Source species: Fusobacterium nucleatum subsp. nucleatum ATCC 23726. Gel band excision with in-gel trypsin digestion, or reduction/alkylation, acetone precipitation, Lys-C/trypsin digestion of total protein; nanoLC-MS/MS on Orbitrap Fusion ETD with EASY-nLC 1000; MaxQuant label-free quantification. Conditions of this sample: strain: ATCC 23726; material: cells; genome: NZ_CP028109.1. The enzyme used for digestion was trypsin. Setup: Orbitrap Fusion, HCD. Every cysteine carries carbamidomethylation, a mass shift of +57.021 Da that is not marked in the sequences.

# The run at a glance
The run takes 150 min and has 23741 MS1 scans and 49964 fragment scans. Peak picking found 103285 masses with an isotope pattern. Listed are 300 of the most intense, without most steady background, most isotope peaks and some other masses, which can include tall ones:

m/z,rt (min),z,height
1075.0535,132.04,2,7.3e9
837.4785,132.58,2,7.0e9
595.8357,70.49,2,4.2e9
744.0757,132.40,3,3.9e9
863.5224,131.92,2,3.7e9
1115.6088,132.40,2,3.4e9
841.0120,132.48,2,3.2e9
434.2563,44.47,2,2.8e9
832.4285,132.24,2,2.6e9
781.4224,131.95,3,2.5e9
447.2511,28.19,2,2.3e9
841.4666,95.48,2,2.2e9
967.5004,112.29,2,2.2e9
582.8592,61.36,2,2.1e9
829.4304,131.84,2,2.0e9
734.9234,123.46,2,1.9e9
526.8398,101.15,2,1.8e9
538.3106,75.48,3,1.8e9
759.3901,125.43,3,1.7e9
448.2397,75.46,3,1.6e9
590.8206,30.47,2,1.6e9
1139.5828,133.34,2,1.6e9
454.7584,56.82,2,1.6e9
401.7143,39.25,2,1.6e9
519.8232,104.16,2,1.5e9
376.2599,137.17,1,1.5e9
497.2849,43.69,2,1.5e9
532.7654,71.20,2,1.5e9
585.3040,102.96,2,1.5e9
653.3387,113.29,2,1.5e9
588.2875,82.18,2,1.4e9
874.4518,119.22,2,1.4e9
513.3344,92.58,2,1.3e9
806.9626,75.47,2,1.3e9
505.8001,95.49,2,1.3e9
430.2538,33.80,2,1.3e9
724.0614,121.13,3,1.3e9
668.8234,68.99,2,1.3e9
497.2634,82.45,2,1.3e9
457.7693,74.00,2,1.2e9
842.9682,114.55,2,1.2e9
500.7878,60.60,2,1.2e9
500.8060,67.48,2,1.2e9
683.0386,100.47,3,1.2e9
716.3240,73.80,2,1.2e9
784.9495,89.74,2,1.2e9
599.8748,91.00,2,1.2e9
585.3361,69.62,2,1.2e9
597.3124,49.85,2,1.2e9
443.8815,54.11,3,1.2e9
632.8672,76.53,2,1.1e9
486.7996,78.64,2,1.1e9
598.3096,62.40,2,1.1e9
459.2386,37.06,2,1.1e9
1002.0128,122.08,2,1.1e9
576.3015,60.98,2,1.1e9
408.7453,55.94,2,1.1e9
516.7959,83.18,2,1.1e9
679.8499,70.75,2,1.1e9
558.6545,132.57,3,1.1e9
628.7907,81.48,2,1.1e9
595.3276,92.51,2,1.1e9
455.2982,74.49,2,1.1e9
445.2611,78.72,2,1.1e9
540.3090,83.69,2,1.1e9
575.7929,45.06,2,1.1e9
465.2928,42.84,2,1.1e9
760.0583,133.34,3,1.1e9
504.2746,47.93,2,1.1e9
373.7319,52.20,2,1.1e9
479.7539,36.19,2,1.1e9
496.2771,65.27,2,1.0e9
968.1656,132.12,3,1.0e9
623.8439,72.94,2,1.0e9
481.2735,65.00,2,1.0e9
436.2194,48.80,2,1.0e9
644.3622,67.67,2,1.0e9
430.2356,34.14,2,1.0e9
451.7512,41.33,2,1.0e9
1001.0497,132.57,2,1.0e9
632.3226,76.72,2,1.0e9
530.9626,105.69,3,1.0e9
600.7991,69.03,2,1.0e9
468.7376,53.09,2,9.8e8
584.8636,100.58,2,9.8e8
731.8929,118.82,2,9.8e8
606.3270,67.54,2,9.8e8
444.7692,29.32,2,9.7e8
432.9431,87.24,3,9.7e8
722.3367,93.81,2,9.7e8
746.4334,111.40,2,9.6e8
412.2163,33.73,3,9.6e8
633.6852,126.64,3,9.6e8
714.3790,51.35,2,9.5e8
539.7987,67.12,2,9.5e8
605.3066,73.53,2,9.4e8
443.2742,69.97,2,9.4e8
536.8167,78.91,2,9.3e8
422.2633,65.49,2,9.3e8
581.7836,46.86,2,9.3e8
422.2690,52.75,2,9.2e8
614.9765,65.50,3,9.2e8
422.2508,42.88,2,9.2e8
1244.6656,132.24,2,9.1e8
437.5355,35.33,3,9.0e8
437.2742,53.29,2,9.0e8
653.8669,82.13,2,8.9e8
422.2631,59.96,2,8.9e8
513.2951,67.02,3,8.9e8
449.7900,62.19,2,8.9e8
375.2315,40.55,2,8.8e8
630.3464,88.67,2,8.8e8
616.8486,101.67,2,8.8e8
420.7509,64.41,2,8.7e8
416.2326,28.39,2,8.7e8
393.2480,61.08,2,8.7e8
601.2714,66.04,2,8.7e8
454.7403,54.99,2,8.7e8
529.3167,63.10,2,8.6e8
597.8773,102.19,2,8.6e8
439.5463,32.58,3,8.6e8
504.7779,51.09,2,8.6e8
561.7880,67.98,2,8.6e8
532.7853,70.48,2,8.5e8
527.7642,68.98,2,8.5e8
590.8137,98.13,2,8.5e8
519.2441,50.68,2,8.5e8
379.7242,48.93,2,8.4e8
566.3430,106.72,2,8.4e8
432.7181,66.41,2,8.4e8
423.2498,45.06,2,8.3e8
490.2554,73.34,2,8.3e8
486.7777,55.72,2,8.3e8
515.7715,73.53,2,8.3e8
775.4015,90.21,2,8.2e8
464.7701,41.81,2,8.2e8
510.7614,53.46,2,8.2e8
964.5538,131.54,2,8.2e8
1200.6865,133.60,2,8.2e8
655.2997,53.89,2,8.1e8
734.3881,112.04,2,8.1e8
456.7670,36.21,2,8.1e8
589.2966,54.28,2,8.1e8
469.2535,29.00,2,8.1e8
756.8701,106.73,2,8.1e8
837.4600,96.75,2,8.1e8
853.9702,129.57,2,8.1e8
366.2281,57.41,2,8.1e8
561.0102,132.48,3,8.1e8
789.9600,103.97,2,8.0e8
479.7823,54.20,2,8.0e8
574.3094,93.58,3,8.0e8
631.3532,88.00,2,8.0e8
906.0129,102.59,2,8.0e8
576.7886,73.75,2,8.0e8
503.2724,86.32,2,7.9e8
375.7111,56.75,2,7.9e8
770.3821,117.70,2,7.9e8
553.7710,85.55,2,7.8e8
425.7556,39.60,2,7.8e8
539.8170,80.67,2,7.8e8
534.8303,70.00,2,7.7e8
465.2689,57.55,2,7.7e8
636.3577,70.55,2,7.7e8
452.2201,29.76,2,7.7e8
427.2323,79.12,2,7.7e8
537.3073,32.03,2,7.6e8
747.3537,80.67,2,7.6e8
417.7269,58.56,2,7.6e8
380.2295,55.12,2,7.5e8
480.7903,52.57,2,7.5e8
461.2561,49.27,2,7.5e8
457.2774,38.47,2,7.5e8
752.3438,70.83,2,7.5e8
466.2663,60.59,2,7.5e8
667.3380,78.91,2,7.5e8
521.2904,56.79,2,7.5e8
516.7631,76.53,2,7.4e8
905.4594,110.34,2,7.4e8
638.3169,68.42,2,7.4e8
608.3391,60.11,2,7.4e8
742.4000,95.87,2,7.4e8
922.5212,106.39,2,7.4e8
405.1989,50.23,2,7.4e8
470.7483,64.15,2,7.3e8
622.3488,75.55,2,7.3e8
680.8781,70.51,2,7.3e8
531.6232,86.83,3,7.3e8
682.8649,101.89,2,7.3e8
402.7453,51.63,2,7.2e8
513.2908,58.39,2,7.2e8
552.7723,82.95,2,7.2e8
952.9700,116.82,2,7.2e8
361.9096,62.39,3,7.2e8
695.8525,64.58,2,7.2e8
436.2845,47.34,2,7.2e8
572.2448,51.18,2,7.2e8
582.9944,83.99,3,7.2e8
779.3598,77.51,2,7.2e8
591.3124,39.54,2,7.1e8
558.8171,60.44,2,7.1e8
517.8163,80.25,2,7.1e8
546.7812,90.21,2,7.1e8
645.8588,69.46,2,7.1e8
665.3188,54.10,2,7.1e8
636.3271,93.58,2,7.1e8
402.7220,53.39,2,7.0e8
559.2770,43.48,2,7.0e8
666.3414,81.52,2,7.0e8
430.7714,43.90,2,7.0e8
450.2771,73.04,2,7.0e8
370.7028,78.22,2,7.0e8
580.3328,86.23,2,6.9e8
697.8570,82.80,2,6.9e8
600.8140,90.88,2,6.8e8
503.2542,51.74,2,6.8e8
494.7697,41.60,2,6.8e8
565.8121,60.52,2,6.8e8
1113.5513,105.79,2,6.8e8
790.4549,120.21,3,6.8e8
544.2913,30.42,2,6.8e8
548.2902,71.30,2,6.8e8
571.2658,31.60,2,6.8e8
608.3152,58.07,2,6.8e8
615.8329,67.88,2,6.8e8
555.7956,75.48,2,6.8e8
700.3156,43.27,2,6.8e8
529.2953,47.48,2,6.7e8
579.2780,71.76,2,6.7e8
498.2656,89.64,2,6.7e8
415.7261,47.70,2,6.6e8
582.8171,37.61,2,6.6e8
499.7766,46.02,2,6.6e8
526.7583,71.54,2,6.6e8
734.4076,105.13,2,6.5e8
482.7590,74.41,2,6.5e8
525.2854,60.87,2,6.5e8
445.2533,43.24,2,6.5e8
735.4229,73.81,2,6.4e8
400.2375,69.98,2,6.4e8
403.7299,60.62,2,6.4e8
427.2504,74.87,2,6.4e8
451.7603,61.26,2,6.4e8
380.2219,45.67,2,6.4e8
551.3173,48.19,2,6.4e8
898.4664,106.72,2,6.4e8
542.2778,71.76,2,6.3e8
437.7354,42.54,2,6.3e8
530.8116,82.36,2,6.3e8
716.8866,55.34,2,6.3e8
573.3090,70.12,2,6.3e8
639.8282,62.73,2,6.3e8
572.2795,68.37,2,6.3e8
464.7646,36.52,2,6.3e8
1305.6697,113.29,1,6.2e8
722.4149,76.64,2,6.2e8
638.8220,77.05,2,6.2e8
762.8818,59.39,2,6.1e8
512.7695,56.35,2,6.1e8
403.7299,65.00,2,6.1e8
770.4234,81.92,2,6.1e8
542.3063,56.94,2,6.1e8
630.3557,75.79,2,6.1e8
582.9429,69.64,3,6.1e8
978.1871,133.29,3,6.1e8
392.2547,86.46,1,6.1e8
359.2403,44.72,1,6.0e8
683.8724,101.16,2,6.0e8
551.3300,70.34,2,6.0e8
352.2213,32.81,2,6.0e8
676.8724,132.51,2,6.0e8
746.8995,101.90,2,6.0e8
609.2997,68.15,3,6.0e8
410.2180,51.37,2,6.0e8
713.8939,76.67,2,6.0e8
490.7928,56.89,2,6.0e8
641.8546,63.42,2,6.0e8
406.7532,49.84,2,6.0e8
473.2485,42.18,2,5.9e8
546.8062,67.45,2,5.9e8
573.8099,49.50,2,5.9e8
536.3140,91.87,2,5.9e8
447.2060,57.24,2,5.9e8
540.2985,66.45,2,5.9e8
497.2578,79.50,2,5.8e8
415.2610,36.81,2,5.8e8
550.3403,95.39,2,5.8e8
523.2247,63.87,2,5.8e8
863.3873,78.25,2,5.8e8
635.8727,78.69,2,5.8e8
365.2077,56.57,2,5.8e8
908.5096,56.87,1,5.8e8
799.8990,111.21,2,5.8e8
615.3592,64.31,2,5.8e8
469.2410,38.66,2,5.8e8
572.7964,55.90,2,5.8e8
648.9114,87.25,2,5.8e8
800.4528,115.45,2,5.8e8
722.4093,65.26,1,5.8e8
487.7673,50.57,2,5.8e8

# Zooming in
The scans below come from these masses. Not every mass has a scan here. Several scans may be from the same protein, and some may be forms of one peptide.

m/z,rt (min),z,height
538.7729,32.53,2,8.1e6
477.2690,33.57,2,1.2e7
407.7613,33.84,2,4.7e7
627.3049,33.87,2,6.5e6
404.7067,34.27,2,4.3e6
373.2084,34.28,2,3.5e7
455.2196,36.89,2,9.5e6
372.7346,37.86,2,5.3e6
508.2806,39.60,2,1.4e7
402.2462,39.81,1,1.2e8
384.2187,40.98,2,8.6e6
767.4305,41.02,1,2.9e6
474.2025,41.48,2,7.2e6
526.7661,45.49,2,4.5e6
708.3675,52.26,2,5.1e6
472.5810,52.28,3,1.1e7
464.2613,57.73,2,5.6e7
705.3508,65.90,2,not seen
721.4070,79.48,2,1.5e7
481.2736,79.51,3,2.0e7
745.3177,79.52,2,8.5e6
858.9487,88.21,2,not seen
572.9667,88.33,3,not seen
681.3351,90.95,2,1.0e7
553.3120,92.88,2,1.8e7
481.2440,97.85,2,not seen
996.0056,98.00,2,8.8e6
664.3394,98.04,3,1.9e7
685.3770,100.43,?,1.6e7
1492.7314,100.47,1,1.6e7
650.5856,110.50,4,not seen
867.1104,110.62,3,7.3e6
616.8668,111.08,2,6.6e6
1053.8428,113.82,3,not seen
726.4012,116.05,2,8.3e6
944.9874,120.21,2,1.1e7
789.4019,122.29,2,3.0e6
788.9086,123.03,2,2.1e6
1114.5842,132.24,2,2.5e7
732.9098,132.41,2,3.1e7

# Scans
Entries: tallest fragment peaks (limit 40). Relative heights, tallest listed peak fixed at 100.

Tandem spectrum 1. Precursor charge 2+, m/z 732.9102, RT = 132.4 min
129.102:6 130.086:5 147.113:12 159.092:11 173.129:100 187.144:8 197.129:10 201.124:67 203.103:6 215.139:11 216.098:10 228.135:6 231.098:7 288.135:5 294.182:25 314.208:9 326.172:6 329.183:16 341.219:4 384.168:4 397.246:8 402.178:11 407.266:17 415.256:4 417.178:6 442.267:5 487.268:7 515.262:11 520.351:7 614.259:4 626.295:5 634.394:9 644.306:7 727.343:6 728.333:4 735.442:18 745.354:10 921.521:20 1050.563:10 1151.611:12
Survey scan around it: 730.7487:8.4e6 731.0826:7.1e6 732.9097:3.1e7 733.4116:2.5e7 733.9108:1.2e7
Call: SLLTEWTNIIFK [0.99]
Source protein: ABC transporter, substrate-binding protein, family 5 (oppA, D5RFD6)
Ions assigned: y1 at 147.113; y2 at 294.182; y3 at 407.266; y4 at 520.351; y5 at 634.394; y6 at 735.442; y7 at 921.521; y8 at 1050.563; y9 at 1151.611; b2 at 201.124; b3 at 314.208; b4 at 415.256; y1-H2O at 129.102; y1-NH3 at 130.086; b4-H2O at 397.246; a2 at 173.129; internal LT-CO at 187.144; internal LT-H2O at 197.129; internal TE-CO at 203.103; internal LT at 215.139; internal TN at 216.098; internal NI at 228.135; internal TE at 231.098; internal WT at 288.135; internal TNI at 329.183; internal NII at 341.219; internal WTN-H2O at 384.168; internal WTN at 402.178; internal TEW at 417.178; internal TNII at 442.267; internal WTNI at 515.262; imm(W) at 159.092

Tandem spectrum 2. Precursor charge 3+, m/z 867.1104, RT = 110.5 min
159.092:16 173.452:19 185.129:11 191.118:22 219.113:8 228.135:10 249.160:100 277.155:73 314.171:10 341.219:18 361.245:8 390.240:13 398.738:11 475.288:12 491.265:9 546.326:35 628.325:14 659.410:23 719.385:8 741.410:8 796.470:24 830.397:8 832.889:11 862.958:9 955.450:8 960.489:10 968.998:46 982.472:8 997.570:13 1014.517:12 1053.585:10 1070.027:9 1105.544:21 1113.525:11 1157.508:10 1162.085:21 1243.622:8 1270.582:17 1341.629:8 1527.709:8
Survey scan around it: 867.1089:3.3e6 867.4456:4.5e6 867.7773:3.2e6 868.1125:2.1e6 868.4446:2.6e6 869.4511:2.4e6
Call: IYLASDPDREGESIAWHIANTLK [0.99]
Source protein: DNA topoisomerase 1 (topA, D5RCN1)
Ions assigned: y3 at 361.245; y4 at 475.288; y5 at 546.326; y6 at 659.410; y7 at 796.470; y7^2 at 398.738; y9 at 1053.585; y15^2 at 862.958; y17^2 at 968.998; y19^2 at 1070.027; y20^2 at 1105.544; y21^2 at 1162.085; y22^2 at 1243.622; b2 at 277.155; b3 at 390.240; y17-NH3^2 at 960.489; a2 at 249.160; internal LA at 185.129; imm(W) at 159.092

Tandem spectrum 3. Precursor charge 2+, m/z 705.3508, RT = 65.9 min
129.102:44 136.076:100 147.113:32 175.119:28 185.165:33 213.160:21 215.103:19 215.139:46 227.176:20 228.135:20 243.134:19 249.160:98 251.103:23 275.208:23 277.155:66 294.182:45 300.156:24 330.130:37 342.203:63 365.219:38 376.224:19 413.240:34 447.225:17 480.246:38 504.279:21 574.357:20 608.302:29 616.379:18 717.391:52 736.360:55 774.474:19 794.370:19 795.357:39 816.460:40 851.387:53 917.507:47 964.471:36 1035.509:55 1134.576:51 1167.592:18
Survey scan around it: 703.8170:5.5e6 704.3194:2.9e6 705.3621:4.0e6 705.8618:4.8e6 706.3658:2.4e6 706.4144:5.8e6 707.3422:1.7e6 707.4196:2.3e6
Call: VDDYTVNVTVER [0.99]
Source protein: ABC transporter, substrate-binding protein, family 5 (oppA, D5RFD6)
Ions assigned: y1 at 175.119; y4 at 504.279; y6 at 717.391; y7 at 816.460; y8 at 917.507; b2 at 215.103; b3 at 330.130; imm(Y) at 136.076
Looks chimeric with: YIVALDQGTTSSR (2+), giving b2 at 277.155; b3 at 376.224; y6 at 608.302; y7 at 736.360; y8 at 851.387; y9 at 964.471; y10 at 1035.509; y11 at 1134.576

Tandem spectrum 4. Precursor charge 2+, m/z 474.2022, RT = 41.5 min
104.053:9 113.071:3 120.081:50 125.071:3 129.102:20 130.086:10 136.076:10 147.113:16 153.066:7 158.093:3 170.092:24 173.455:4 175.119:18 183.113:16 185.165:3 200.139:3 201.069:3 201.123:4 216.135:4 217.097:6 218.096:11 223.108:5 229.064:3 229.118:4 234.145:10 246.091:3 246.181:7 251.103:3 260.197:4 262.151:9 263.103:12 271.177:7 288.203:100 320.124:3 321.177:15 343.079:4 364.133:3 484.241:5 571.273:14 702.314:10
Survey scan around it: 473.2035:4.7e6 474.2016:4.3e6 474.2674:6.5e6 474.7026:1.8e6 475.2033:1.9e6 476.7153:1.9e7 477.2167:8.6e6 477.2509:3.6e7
Call: NMMSYSSK [0.99]
Source protein: ABC transporter, substrate-binding protein, family 5 (oppA, D5RFD6)
Ions assigned: y1 at 147.113; y2 at 234.145; y3 at 321.177; y4 at 484.241; y5 at 571.273; y6 at 702.314; b2 at 246.091; y1-H2O at 129.102; y1-NH3 at 130.086; y2-H2O at 216.135; b2-NH3 at 229.064; a2 at 218.096; imm(M) at 104.053; imm(Y) at 136.076

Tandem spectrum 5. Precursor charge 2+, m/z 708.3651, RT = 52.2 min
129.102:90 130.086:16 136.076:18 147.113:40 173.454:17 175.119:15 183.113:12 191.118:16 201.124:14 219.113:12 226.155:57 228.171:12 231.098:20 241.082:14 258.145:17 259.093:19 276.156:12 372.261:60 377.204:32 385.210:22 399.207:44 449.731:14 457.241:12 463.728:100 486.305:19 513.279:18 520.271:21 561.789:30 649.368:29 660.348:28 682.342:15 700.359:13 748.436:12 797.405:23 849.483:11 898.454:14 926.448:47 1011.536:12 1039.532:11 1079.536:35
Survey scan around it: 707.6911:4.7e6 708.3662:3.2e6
Call: NRIEFHEITEK [0.98]
Source protein: DNA topoisomerase 1 (topA, D5RCN1)
Ions assigned: y1 at 147.113; y2 at 276.156; y3 at 377.204; b4 at 513.279; b5 at 660.348; b6 at 797.405; b6^2 at 399.207; b7 at 926.448; b7^2 at 463.728; b8 at 1039.532; b8^2 at 520.271; y1-H2O at 129.102; y1-NH3 at 130.086; y2-H2O at 258.145; b9-H2O^2 at 561.789; a7 at 898.454; a8 at 1011.536; internal TE at 231.098

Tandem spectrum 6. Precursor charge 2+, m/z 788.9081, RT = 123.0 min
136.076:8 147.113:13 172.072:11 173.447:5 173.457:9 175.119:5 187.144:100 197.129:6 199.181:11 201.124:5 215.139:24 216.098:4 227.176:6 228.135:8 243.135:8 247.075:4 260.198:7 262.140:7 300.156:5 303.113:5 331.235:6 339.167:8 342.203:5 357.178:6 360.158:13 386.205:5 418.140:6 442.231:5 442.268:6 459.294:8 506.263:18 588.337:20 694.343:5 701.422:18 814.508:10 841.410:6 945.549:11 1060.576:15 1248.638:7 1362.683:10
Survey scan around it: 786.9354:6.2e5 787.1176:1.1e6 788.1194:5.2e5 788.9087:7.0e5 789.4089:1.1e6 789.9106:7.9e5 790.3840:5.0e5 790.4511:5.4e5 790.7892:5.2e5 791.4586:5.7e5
Call: TINGMDMLIEQALK [0.99]
Source protein: Shikimate dehydrogenase (NADP(+)) (aroE, D5RE32)
Ions assigned: y1 at 147.113; y2 at 260.198; y3 at 331.235; y4 at 459.294; y5 at 588.337; y6 at 701.422; y7 at 814.508; y8 at 945.549; y9 at 1060.576; y11 at 1248.638; y12 at 1362.683; b2 at 215.139; b4 at 386.205; y4-NH3 at 442.268; b2-H2O at 197.129; a2 at 187.144; internal NG at 172.072; internal LI-CO at 199.181; internal LI at 227.176; internal IN at 228.135; internal IE at 243.135; internal MD at 247.075; internal NGM at 303.113; internal DML at 360.158; internal NGMD at 418.140; internal IEQA at 442.231

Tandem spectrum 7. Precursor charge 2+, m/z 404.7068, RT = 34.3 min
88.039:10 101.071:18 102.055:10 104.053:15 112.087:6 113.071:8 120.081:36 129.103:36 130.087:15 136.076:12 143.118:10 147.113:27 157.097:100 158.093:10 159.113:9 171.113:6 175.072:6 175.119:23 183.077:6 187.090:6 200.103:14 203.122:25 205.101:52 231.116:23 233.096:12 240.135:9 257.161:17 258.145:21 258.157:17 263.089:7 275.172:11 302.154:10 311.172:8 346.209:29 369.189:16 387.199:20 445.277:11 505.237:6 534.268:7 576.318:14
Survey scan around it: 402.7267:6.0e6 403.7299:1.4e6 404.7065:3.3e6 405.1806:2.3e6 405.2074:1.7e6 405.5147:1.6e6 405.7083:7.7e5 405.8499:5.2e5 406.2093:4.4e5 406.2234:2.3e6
Call: TMMVAQK [0.99]
Source protein: DNA topoisomerase 1 (topA, D5RCN1)
Ions assigned: y1 at 147.113; y2 at 275.172; y3 at 346.209; y4 at 445.277; y5 at 576.318; b2 at 233.096; y1-H2O at 129.103; y1-NH3 at 130.087; y2-H2O at 257.161; y2-NH3 at 258.145; a2 at 205.101; internal MVA at 302.154; imm(Q) at 101.071; imm(M) at 104.053

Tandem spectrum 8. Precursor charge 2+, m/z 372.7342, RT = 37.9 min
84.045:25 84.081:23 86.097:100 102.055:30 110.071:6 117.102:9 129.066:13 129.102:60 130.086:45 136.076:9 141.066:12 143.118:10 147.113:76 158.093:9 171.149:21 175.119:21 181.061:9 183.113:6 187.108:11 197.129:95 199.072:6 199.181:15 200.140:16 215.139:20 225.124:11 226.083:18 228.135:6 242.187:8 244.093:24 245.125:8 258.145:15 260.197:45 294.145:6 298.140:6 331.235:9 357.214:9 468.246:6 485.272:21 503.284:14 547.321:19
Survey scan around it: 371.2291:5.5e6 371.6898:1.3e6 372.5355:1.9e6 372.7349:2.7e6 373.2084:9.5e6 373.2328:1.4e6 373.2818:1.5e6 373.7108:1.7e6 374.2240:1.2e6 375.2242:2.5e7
Call: KGIDAIK [0.50]; or VQSVALK [0.05]; or anything else [0.45]
Ions assigned for the first candidate: y1 at 147.113; y2 at 260.197; y3 at 331.235; b5 at 485.272; y1-H2O at 129.102; y1-NH3 at 130.086; y2-H2O at 242.187; b5-NH3 at 468.246; imm(K-NH3) at 84.081; imm(L/I) at 86.097

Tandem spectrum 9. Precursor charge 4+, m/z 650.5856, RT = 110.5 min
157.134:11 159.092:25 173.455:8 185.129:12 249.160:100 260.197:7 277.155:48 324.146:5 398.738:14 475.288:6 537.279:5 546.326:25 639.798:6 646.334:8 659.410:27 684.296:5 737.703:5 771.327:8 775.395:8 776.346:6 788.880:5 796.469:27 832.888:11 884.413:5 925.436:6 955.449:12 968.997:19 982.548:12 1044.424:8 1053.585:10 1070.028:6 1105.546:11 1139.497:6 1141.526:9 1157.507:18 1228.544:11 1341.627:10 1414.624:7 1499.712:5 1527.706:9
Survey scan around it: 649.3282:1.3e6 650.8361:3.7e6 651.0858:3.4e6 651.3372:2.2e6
Same neutral mass as scan 2, in a different charge state and at about the same time. Shared peaks include that scan's y5, y6, y7, y7^2, y9, y17^2, y19^2 and y20^2.
Call: IYLASDPDREGESIAWHIANTLK [0.99]
Source protein: DNA topoisomerase 1 (topA, D5RCN1)
Ions assigned: y2 at 260.197; y4 at 475.288; y5 at 546.326; y6 at 659.410; y7 at 796.469; y7^2 at 398.738; y8 at 982.548; y9 at 1053.585; y17^2 at 968.997; y17^3 at 646.334; y19^2 at 1070.028; y20^2 at 1105.546; b2 at 277.155; a2 at 249.160; internal LA-CO at 157.134; internal LA at 185.129; internal WH at 324.146; internal PDREGE at 684.296; imm(W) at 159.092

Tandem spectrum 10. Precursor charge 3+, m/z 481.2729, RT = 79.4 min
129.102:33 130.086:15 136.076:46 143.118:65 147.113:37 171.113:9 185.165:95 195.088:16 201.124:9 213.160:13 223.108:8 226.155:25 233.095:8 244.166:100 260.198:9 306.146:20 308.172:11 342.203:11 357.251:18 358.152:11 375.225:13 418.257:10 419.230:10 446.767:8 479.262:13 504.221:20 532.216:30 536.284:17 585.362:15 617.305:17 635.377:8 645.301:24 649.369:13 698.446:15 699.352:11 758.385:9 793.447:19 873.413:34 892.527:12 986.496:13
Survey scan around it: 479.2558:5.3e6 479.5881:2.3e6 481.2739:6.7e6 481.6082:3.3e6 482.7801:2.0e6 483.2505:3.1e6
Call: VISSYGHIIDLPK [0.99]
Source protein: DNA topoisomerase 1 (topA, D5RCN1)
Ions assigned: y1 at 147.113; y2 at 244.166; y3 at 357.251; y5 at 585.362; y6 at 698.446; y7^2 at 418.257; y8 at 892.527; y8^2 at 446.767; b2 at 213.160; y1-H2O at 129.102; y1-NH3 at 130.086; y2-H2O at 226.155; a2 at 185.165; internal GH at 195.088; internal IS at 201.124; internal GHI at 308.172; internal IID at 342.203; internal YGH at 358.152; internal HIID at 479.262; imm(Y) at 136.076

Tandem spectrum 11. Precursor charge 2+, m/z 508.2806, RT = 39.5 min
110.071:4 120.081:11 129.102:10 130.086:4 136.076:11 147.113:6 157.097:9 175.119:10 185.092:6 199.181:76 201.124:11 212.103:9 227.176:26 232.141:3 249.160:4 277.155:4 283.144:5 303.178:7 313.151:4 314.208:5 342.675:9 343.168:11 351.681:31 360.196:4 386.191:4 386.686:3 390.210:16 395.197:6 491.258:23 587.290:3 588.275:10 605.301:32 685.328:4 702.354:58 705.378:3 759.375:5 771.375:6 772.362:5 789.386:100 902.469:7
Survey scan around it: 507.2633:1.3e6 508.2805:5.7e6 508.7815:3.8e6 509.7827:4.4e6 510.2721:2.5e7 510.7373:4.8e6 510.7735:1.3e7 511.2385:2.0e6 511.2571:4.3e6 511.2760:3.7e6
Call: LISPNTSAGR [0.99]
Source protein: DNA topoisomerase 1 (topA, D5RCN1)
Ions assigned: y1 at 175.119; y2 at 232.141; y3 at 303.178; y4 at 390.210; y5 at 491.258; y6 at 605.301; y7 at 702.354; y7^2 at 351.681; y8 at 789.386; y8^2 at 395.197; y9 at 902.469; b2 at 227.176; b3 at 314.208; y6-H2O at 587.290; y6-NH3 at 588.275; y7-NH3 at 685.328; y7-H2O^2 at 342.675; y7-NH3^2 at 343.168; y8-H2O at 771.375; y8-NH3 at 772.362; y8-H2O^2 at 386.191; y8-NH3^2 at 386.686; a2 at 199.181; internal SP-CO at 157.097; internal SP at 185.092; internal IS at 201.124; internal PN at 212.103; internal PNT at 313.151

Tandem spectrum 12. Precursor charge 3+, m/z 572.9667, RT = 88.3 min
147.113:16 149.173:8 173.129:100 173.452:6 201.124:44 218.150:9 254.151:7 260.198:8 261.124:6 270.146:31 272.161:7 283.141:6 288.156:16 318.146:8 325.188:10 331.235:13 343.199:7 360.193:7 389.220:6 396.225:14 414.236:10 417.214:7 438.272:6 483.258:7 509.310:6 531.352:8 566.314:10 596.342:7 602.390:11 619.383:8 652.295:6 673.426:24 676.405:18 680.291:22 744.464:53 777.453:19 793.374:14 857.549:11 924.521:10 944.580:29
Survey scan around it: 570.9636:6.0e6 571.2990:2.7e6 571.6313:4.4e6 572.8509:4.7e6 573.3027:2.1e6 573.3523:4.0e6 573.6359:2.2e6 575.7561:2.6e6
Call: KTDN[+0.9840]GYIFTGPYVIK [0.90]
Source protein: ABC transporter, substrate-binding protein, family 5 (oppA, D5RFD6)
Ions assigned: y1 at 147.113; y2 at 260.198; y5 at 619.383; y6 at 676.405; y7 at 777.453; y8 at 924.521; b6 at 680.291; b7 at 793.374; a6 at 652.295

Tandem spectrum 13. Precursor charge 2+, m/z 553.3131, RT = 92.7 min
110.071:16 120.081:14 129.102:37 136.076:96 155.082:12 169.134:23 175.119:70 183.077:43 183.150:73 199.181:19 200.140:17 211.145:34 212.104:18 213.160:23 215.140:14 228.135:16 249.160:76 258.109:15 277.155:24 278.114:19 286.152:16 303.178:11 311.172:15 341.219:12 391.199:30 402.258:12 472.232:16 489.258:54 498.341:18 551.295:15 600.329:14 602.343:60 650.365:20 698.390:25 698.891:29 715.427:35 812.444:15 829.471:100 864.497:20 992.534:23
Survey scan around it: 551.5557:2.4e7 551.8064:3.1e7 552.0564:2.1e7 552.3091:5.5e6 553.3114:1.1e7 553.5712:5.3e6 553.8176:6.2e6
Call: LYNLIWQR [0.99]
Source protein: DNA topoisomerase 1 (topA, D5RCN1)
Ions assigned: y1 at 175.119; y2 at 303.178; y3 at 489.258; y4 at 602.343; y5 at 715.427; y6 at 829.471; y7 at 992.534; b2 at 277.155; b3 at 391.199; y2-NH3 at 286.152; y3-NH3 at 472.232; y6-NH3 at 812.444; a2 at 249.160; internal NL-CO at 200.140; internal NL at 228.135; internal YN at 278.114; internal NLI at 341.219; imm(Y) at 136.076

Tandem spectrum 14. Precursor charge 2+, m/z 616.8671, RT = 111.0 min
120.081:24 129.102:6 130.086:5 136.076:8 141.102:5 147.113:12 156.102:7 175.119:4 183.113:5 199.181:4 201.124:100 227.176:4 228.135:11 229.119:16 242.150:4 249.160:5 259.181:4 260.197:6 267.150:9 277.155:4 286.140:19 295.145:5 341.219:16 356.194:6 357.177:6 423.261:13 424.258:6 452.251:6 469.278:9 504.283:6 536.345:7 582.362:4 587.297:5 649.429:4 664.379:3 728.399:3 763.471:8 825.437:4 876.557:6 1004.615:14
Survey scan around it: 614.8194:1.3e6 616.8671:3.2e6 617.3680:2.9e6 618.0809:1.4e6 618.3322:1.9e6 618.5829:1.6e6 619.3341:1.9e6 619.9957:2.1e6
Call: DIGAINLLYIK [0.99]
Source protein: Shikimate dehydrogenase (NADP(+)) (aroE, D5RE32)
Ions assigned: y1 at 147.113; y2 at 260.197; y3 at 423.261; y4 at 536.345; y5 at 649.429; y6 at 763.471; y7 at 876.557; y9 at 1004.615; b2 at 229.119; b3 at 286.140; b4 at 357.177; y1-H2O at 129.102; y1-NH3 at 130.086; b5-H2O at 452.251; a2 at 201.124; internal LL-CO at 199.181; internal LL at 227.176; internal IN at 228.135; internal IGA at 242.150; internal LY-CO at 249.160; internal LY at 277.155; internal INL at 341.219; internal GAIN at 356.194; internal NLLY at 504.283; imm(Y) at 136.076

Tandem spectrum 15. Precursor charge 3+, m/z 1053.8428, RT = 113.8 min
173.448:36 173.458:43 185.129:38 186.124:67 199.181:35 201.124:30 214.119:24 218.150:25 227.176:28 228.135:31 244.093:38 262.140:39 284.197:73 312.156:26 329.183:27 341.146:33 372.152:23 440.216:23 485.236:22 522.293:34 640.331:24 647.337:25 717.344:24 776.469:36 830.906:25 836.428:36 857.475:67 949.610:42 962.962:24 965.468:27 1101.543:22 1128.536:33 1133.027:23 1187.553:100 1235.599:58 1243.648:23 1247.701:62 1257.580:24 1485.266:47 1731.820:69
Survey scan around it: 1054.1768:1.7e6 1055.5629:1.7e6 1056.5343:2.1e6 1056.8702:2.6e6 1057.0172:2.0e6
Call: NVQDAHEGIRPTDINYTPENIMEFLDK [0.90]
Source protein: DNA topoisomerase 1 (topA, D5RCN1)
Ions assigned: y2 at 262.140; y4 at 522.293; y10 at 1235.599; b2 at 214.119; b13^2 at 717.344; b15^2 at 830.906; b17^2 at 962.962; b20^2 at 1133.027; a2 at 186.124; internal PEN at 341.146

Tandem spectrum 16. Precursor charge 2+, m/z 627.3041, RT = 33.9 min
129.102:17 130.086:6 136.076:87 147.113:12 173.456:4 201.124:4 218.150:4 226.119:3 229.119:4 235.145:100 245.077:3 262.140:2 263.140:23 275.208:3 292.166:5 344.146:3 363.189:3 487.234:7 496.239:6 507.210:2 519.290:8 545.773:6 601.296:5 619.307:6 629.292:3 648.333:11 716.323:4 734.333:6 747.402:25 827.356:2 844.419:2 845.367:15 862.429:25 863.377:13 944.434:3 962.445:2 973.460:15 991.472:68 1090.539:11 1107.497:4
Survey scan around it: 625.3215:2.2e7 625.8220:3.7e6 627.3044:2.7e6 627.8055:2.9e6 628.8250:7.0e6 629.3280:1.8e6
Call: YVEDVERTDK [0.99]
Source protein: ABC transporter, substrate-binding protein, family 5 (oppA, D5RFD6)
Ions assigned: y1 at 147.113; y2 at 262.140; y3 at 363.189; y4 at 519.290; y5 at 648.333; y6 at 747.402; y7 at 862.429; y8 at 991.472; y8^2 at 496.239; y9 at 1090.539; y9^2 at 545.773; b2 at 263.140; b4 at 507.210; b9 at 1107.497; y1-H2O at 129.102; y1-NH3 at 130.086; y7-H2O at 844.419; y8-H2O at 973.460; y8-H2O^2 at 487.234; a2 at 235.145; internal VE-CO at 201.124; internal VE at 229.119; internal ED at 245.077; internal VED at 344.146; imm(Y) at 136.076

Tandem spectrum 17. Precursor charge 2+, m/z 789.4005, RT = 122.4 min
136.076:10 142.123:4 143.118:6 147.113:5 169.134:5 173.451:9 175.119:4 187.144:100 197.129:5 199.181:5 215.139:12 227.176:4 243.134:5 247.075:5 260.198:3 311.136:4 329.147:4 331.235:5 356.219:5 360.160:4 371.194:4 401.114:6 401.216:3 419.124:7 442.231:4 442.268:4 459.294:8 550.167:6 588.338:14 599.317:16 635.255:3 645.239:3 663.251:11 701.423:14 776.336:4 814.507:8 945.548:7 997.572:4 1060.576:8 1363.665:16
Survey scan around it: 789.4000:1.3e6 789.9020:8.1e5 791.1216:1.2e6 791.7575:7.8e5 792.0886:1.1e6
Relative to scan 6, the neutral mass is about 0.98 Da heavier. Shared peaks include scan 6's y2, y3, y4, y5, y6, y7, y8 and y9. Shifted by that mass: that scan's y12 to 1363.665.
Call: TIN[+0.9840]GMDMLIEQALK [0.90]
Source protein: Shikimate dehydrogenase (NADP(+)) (aroE, D5RE32)
Ions assigned: y1 at 147.113; y2 at 260.198; y3 at 331.235; y4 at 459.294; y5 at 588.338; y6 at 701.423; y7 at 814.507; y8 at 945.548; y9 at 1060.576; y12 at 1363.665; b2 at 215.139; y4-NH3 at 442.268; b2-H2O at 197.129; a2 at 187.144; internal LI-CO at 199.181; internal LI at 227.176; internal IE at 243.134; internal MD at 247.075; internal EQA-H2O at 311.136; internal EQA at 329.147; internal LIE at 356.219; internal DML at 360.160; internal IEQ at 371.194; internal N[+0.9840]GMD at 419.124; internal IEQA at 442.231

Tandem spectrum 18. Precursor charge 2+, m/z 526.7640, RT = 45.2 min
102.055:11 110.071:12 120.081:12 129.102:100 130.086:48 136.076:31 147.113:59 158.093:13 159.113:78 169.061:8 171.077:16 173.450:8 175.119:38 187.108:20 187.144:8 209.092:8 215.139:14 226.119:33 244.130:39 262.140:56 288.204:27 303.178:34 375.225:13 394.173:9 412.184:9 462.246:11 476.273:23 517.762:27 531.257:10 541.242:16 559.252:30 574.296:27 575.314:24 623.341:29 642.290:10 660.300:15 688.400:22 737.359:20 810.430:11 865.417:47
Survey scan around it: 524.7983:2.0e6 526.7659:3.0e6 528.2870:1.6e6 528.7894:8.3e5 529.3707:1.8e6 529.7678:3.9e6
Call: EGDKFTLDK [0.90]
Source protein: DNA topoisomerase 1 (topA, D5RCN1)
Ions assigned: y1 at 147.113; y2 at 262.140; y3 at 375.225; y4 at 476.273; y5 at 623.341; y8^2 at 462.246; y1-H2O at 129.102; y1-NH3 at 130.086; y2-H2O at 244.130; b2-H2O at 169.061; b4-H2O at 412.184; b5-H2O at 559.252; b6-H2O at 660.300; a1 at 102.055; parent-H2O^2 at 517.762; imm(F) at 120.081

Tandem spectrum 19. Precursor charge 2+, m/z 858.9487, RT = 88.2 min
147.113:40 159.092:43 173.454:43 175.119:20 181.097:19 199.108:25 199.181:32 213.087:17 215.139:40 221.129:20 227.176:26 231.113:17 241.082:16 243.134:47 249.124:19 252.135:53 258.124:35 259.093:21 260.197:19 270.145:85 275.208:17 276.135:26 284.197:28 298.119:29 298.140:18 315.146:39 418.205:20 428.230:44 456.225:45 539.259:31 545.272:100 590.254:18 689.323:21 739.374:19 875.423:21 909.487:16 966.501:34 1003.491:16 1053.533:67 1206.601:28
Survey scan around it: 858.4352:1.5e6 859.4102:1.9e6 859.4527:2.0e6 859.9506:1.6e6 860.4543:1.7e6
Call: KTDN[+0.9840]GYIFTGPYVIK [0.30]; or anything else [0.70]
Source protein: ABC transporter, substrate-binding protein, family 5 (oppA, D5RFD6), if the peptide is right
Ions assigned: y1 at 147.113; y2 at 260.197

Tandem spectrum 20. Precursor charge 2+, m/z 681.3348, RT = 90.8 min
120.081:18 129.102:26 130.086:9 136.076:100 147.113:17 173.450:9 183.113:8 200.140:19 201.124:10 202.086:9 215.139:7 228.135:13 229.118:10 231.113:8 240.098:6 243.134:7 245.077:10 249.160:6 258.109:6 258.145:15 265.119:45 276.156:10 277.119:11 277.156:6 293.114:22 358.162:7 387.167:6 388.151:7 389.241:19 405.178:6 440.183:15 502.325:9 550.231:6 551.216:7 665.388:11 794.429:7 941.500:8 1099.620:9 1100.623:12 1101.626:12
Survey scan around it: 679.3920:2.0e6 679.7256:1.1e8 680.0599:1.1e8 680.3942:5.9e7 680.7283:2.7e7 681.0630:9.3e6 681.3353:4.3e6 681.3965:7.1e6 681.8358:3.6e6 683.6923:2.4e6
Call: YEQFEYILEK [0.99]
Source protein: DNA topoisomerase 1 (topA, D5RCN1)
Ions assigned: y1 at 147.113; y2 at 276.156; y3 at 389.241; y4 at 502.325; y5 at 665.388; y6 at 794.429; y7 at 941.500; b2 at 293.114; y1-H2O at 129.102; y1-NH3 at 130.086; y2-H2O at 258.145; b4-H2O at 550.231; b4-NH3 at 551.216; a2 at 265.119; internal LE-CO at 215.139; internal EQ-H2O at 240.098; internal LE at 243.134; internal YI-CO at 249.160; internal EQ at 258.109; internal FE at 277.119; internal YI at 277.156; internal EQF-H2O at 387.167; internal EQF at 405.178; internal FEY at 440.183; imm(F) at 120.081; imm(Y) at 136.076

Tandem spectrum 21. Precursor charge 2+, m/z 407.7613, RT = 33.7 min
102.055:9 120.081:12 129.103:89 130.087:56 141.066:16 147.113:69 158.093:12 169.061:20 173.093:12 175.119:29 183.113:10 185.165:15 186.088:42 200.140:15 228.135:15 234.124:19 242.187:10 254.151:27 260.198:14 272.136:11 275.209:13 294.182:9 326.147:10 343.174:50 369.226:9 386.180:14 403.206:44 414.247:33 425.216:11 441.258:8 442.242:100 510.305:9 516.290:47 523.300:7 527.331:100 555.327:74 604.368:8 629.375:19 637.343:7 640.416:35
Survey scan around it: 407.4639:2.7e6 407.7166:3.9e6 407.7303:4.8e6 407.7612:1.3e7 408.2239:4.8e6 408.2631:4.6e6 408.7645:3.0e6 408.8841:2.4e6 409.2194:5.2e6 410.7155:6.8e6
Call: RGEVIIK [0.90]
Source protein: ABC transporter, substrate-binding protein, family 5 (oppA, D5RFD6)
Ions assigned: y1 at 147.113; y2 at 260.198; b3 at 343.174; b4 at 442.242; b5 at 555.327; y1-H2O at 129.103; y1-NH3 at 130.087; y2-H2O at 242.187; b3-NH3 at 326.147; b4-NH3 at 425.216; a4 at 414.247; a5 at 527.331; imm(E) at 102.055

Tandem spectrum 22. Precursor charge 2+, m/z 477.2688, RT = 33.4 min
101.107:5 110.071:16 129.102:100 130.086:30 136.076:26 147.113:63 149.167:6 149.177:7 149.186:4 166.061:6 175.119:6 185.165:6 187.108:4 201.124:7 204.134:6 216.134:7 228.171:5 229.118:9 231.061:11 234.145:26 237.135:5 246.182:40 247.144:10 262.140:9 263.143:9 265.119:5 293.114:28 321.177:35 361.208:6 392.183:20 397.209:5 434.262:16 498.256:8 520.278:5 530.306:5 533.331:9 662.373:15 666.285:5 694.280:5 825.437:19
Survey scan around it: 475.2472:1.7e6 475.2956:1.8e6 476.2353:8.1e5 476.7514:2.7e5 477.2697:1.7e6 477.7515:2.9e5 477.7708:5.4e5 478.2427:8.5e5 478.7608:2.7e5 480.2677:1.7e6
Call: KYEVISSK [0.99]
Source protein: DNA topoisomerase 1 (topA, D5RCN1)
Ions assigned: y1 at 147.113; y2 at 234.145; y3 at 321.177; y4 at 434.262; y5 at 533.331; y6 at 662.373; y7 at 825.437; b4 at 520.278; y1-H2O at 129.102; y1-NH3 at 130.086; y2-H2O at 216.134; a1 at 101.107; internal IS at 201.124; internal EV at 229.118; internal YE-CO at 265.119; internal YE at 293.114; internal YEV at 392.183; imm(Y) at 136.076

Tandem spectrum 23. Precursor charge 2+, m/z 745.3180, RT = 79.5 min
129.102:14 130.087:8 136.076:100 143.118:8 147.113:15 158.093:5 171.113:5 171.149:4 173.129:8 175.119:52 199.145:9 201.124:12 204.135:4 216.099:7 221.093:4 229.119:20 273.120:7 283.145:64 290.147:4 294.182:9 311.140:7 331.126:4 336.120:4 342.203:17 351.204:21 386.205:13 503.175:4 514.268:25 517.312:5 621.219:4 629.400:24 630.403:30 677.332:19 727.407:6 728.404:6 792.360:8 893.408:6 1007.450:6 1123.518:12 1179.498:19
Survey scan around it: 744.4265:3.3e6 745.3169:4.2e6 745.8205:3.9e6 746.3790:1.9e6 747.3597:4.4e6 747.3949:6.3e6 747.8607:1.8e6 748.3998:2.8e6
Call: FYGDNTDYYGFK [0.99]
Source protein: Shikimate dehydrogenase (NADP(+)) (aroE, D5RE32)
Ions assigned: y1 at 147.113; y2 at 294.182; y3 at 351.204; y4 at 514.268; y5 at 677.332; y6 at 792.360; y7 at 893.408; y8 at 1007.450; y10 at 1179.498; b2 at 311.140; y1-H2O at 129.102; y1-NH3 at 130.087; a2 at 283.145; internal NT at 216.099; internal YG at 221.093; internal DNT at 331.126; internal YGD at 336.120; imm(Y) at 136.076

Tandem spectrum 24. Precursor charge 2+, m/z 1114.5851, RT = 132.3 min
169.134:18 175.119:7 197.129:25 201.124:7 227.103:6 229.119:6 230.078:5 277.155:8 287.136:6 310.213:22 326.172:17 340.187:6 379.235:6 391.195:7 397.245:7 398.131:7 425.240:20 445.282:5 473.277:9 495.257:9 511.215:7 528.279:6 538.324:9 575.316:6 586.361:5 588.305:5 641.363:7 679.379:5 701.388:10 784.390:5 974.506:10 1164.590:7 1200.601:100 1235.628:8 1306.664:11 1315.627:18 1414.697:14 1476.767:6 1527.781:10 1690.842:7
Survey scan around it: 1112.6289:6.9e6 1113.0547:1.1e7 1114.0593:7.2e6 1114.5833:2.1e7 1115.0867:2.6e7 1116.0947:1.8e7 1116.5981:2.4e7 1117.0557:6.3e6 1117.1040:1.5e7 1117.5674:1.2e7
Call: DLPVLYLVDPEWNVALSER [0.99]
Source protein: ABC transporter, substrate-binding protein, family 5 (oppA, D5RFD6)
Ions assigned: y1 at 175.119; y3 at 391.195; y5 at 575.316; y8 at 974.506; y10 at 1200.601; y11 at 1315.627; y12 at 1414.697; y13 at 1527.781; y14 at 1690.842; b2 at 229.119; b3 at 326.172; b4 at 425.240; b5 at 538.324; b6 at 701.388; y2-NH3 at 287.136; a2 at 201.124; a4 at 397.245; internal PV-CO at 169.134; internal PV at 197.129; internal PE at 227.103; internal LY at 277.155; internal LPV at 310.213; internal PVLY at 473.277; internal PVLYL at 586.361

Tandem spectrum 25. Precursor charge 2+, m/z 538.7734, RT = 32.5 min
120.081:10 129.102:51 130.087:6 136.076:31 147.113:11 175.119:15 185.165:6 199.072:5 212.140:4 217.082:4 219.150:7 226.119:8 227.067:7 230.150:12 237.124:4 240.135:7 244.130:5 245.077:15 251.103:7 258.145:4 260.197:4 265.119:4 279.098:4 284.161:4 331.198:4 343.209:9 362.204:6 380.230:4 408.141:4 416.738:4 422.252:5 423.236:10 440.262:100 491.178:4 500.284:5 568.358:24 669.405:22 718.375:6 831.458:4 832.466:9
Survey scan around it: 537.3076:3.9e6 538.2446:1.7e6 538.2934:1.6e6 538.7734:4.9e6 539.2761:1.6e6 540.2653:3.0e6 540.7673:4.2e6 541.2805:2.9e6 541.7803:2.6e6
Call: EDYTKPPAR [0.99]
Source protein: DNA topoisomerase 1 (topA, D5RCN1)
Ions assigned: y1 at 175.119; y3 at 343.209; y4 at 440.262; y5 at 568.358; y6 at 669.405; y7 at 832.466; y7^2 at 416.738; b2 at 245.077; b3 at 408.141; y4-H2O at 422.252; y4-NH3 at 423.236; b2-H2O at 227.067; b4-H2O at 491.178; a2 at 217.082; internal TK-H2O at 212.140; internal TK at 230.150; internal YT-CO at 237.124; internal DY-CO at 251.103; internal YT at 265.119; internal DY at 279.098; imm(Y) at 136.076

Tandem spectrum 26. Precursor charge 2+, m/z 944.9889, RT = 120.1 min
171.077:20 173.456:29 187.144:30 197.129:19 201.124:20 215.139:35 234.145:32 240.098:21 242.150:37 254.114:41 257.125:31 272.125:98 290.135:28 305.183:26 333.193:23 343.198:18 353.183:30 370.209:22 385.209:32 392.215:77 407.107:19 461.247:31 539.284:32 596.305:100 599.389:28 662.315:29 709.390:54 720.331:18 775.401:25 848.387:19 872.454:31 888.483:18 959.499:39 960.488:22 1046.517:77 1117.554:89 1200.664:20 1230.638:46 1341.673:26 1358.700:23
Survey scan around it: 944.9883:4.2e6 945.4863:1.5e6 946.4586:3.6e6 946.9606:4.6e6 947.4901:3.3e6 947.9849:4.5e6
Call: TSTLQQLASSYLGFSASK [0.99]
Source protein: DNA topoisomerase 1 (topA, D5RCN1)
Ions assigned: y2 at 234.145; y3 at 305.183; y4 at 392.215; y5 at 539.284; y6 at 596.305; y7 at 709.390; y8 at 872.454; y10 at 1046.517; y11 at 1117.554; y12 at 1230.638; y13 at 1358.700; b3 at 290.135; y13-NH3 at 1341.673; b2-H2O at 171.077; b3-H2O at 272.125; b4-H2O at 385.209; internal TL-CO at 187.144; internal TL-H2O at 197.129; internal TL at 215.139; internal LQ at 242.150; internal QQ at 257.125; internal TLQ at 343.198; internal LQQ at 370.209

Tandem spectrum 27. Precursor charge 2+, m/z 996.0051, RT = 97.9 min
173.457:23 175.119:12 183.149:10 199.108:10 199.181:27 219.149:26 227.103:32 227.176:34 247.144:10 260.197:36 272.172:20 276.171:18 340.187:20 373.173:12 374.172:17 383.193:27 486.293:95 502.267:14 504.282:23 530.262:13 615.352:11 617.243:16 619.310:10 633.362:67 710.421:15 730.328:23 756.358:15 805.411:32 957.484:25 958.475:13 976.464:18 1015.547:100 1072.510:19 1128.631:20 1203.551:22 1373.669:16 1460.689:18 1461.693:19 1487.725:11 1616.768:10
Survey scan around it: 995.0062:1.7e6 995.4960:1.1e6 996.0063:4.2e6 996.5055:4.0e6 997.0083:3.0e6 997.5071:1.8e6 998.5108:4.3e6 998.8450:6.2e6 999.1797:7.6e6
Call: VFKEDEDLPIGDFPEIK [0.99]
Source protein: DNA topoisomerase 1 (topA, D5RCN1)
Ions assigned: y2 at 260.197; y4 at 486.293; y5 at 633.362; y7 at 805.411; y9 at 1015.547; y10 at 1128.631; y13 at 1487.725; y14 at 1616.768; b2 at 247.144; b4 at 504.282; b5 at 619.310; b8 at 976.464; y5-H2O at 615.352; a2 at 219.149; internal PE-CO at 199.108; internal PE at 227.103; internal FK at 276.171; internal PEI at 340.187; internal KED at 373.173; internal FPE at 374.172; internal PIGD at 383.193; internal PIGDF at 530.262

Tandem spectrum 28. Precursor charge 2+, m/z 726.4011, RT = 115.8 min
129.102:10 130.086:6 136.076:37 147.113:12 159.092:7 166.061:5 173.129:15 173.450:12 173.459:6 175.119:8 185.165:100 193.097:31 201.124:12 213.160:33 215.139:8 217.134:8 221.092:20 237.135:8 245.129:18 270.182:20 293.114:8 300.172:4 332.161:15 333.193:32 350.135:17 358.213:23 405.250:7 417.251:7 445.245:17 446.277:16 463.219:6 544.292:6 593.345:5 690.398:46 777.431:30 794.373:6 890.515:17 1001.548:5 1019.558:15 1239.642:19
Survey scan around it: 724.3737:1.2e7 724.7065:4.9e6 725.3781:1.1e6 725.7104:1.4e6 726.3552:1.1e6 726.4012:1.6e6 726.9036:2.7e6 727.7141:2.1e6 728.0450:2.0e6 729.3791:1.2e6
Call: LVGYEISPFLWK [0.99]
Source protein: DNA topoisomerase 1 (topA, D5RCN1)
Ions assigned: y1 at 147.113; y2 at 333.193; y3 at 446.277; y4 at 593.345; y5 at 690.398; y6 at 777.431; y7 at 890.515; y8 at 1019.558; y10 at 1239.642; b2 at 213.160; b3 at 270.182; y1-H2O at 129.102; y1-NH3 at 130.086; y8-H2O at 1001.548; a2 at 185.165; internal IS-CO at 173.129; internal GY-CO at 193.097; internal IS at 201.124; internal PF-CO at 217.134; internal GY at 221.092; internal PF at 245.129; internal YE at 293.114; internal LW at 300.172; internal SPF at 332.161; internal GYE at 350.135; internal PFL at 358.213; internal ISPF at 445.245; internal GYEI at 463.219; internal PFLW at 544.292; imm(Y) at 136.076; imm(W) at 159.092

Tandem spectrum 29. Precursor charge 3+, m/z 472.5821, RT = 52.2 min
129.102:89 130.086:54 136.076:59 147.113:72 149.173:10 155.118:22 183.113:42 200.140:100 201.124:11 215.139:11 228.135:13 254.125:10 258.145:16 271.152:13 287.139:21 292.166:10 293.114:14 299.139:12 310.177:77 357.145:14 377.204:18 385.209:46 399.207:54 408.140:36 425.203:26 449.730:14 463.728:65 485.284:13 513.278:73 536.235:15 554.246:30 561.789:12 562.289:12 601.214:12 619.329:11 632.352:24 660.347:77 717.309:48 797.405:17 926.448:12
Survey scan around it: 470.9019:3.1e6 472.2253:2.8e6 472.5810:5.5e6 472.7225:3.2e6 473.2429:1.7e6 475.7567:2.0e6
Same neutral mass as scan 5, in a different charge state and at about the same time. Recurring here: scan 5's b4, b5, b6, b6^2, b7, b7^2, y1 and y3.
Call: NRIEFHEITEK [0.99]
Source protein: DNA topoisomerase 1 (topA, D5RCN1)
Ions assigned: y1 at 147.113; y3 at 377.204; y5 at 619.329; b2 at 271.152; b4 at 513.278; b5 at 660.347; b6 at 797.405; b6^2 at 399.207; b7 at 926.448; b7^2 at 463.728; y1-H2O at 129.102; y1-NH3 at 130.086; y2-H2O at 258.145; b2-NH3 at 254.125; b9-H2O^2 at 561.789; a4 at 485.284; a5 at 632.352; internal IT at 215.139; b9-H2O^2 isotope at 562.289

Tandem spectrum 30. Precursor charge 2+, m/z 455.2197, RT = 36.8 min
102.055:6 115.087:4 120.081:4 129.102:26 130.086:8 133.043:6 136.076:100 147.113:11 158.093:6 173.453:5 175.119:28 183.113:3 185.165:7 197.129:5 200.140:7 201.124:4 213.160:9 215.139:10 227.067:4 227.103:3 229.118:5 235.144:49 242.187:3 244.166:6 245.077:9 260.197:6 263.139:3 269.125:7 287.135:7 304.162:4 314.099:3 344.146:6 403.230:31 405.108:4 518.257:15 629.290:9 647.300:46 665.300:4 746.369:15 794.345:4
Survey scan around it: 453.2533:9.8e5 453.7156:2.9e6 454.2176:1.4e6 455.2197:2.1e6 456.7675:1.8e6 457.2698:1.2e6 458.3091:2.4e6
Compared with scan 16, the neutral mass is about 344.17 Da lighter. Shared peaks include scan 16's b2. Moved by the same mass: that scan's y4 to 175.119 (y1 here), y5 to 304.162 (y2 here), y6 to 403.230 (y3 here), y7 to 518.257 (y4 here), y8 to 647.300 (y5 here).
Call: YVEDVER [0.99]
Source protein: ABC transporter, substrate-binding protein, family 5 (oppA, D5RFD6)
Ions assigned: y1 at 175.119; y2 at 304.162; y3 at 403.230; y4 at 518.257; y5 at 647.300; y6 at 746.369; b2 at 263.139; y1-NH3 at 158.093; y2-NH3 at 287.135; y5-H2O at 629.290; a2 at 235.144; internal VE-CO at 201.124; internal ED-H2O at 227.067; internal VE at 229.118; internal ED at 245.077; internal VED at 344.146; imm(E) at 102.055; imm(Y) at 136.076

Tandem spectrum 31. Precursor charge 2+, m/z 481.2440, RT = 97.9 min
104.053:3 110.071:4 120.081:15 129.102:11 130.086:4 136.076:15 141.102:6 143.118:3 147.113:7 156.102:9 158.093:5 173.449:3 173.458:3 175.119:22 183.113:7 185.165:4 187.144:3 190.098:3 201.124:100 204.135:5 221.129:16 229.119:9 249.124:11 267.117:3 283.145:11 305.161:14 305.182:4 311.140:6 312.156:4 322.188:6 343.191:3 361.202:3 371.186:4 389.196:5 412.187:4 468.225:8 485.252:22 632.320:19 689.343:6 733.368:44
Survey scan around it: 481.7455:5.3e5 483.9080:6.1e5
Call: DITFYFR [0.99]
Source protein: Shikimate dehydrogenase (NADP(+)) (aroE, D5RE32)
Ions assigned: y1 at 175.119; y2 at 322.188; y3 at 485.252; y4 at 632.320; y5 at 733.368; b2 at 229.119; y1-NH3 at 158.093; y2-NH3 at 305.161; y3-NH3 at 468.225; b3-H2O at 312.156; a2 at 201.124; internal TF-CO at 221.129; internal TF at 249.124; internal FY-CO at 283.145; internal FY at 311.140; internal TFY at 412.187; imm(F) at 120.081; imm(Y) at 136.076

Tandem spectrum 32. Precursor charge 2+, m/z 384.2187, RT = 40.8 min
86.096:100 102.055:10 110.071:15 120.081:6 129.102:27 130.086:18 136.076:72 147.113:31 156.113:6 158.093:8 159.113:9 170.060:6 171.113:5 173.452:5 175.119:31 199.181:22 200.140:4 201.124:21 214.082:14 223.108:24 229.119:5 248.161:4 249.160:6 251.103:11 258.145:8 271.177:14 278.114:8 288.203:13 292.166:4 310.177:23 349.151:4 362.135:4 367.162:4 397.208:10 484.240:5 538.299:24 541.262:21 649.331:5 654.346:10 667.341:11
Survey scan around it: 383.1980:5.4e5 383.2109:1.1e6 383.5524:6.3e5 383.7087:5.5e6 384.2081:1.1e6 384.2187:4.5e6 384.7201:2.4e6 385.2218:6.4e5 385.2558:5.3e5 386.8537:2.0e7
Call: ILGSSYK [0.99]
Source protein: DNA topoisomerase 1 (topA, D5RCN1)
Ions assigned: y1 at 147.113; y2 at 310.177; y3 at 397.208; y4 at 484.240; y5 at 541.262; y6 at 654.346; y1-H2O at 129.102; y1-NH3 at 130.086; y2-H2O at 292.166; a2 at 199.181; internal LG at 171.113; internal SY-CO at 223.108; internal SY at 251.103; internal LGS at 258.145; imm(L/I) at 86.096; imm(Y) at 136.076

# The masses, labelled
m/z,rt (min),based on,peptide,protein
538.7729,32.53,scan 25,EDYTKPPAR,topA
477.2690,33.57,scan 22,KYEVISSK,topA
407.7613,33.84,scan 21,RGEVIIK,oppA
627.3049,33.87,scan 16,YVEDVERTDK,oppA
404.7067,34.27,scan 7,TMMVAQK,topA
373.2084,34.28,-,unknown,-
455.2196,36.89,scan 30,YVEDVER,oppA
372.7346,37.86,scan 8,KGIDAIK (uncertain),-
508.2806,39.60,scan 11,LISPNTSAGR,topA
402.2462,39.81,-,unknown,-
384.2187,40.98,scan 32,ILGSSYK,topA
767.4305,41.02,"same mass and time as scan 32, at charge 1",ILGSSYK,topA
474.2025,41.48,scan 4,NMMSYSSK,oppA
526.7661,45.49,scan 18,EGDKFTLDK,topA
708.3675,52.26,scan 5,NRIEFHEITEK,topA
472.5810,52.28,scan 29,NRIEFHEITEK,topA
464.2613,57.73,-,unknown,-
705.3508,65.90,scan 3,VDDYTVNVTVER,oppA
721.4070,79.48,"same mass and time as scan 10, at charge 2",VISSYGHIIDLPK,topA
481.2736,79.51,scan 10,VISSYGHIIDLPK,topA
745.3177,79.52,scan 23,FYGDNTDYYGFK,aroE
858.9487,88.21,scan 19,KTDN[+0.9840]GYIFTGPYVIK (only a guess),"oppA, if the peptide is right"
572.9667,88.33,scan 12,KTDN[+0.9840]GYIFTGPYVIK,oppA
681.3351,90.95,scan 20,YEQFEYILEK,topA
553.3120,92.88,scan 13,LYNLIWQR,topA
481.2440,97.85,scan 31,DITFYFR,aroE
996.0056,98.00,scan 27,VFKEDEDLPIGDFPEIK,topA
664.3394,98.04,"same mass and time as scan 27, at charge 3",VFKEDEDLPIGDFPEIK,topA
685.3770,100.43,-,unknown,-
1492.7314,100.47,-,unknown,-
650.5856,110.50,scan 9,IYLASDPDREGESIAWHIANTLK,topA
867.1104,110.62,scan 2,IYLASDPDREGESIAWHIANTLK,topA
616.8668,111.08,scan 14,DIGAINLLYIK,aroE
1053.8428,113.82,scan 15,NVQDAHEGIRPTDINYTPENIMEFLDK,topA
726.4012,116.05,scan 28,LVGYEISPFLWK,topA
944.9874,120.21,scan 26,TSTLQQLASSYLGFSASK,topA
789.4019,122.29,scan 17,TIN[+0.9840]GMDMLIEQALK,aroE
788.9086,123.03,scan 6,TINGMDMLIEQALK,aroE
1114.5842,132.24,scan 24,DLPVLYLVDPEWNVALSER,oppA
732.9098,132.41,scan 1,SLLTEWTNIIFK,oppA

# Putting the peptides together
- Scans 1, 3, 4, 12, 16, 21, 24 and 30: 8 peptides of ABC transporter, substrate-binding protein, family 5 (oppA, D5RFD6). These scans cover residues 80-89, 139-150, 157-183, 205-211, 422-429 and 461-479 of its 499 residues. Scan 19 may belong here too.
- Scans 2, 5, 7, 9, 10, 11, 13, 15, 18, 20, 22, 25, 26, 27, 28, 29 and 32: 15 peptides of DNA topoisomerase 1 (topA, D5RCN1). These scans cover residues 28-47, 85-107, 114-124, 153-174, 240-247, 261-285, 344-370, 375-382, 393-402, 422-447 and 452-460 of its 756 residues.
- Scans 6, 14, 17, 23 and 31: 4 peptides of Shikimate dehydrogenase (NADP(+)) (aroE, D5RE32). These scans cover residues 81-91, 95-106, 144-150 and 219-232 of its 267 residues.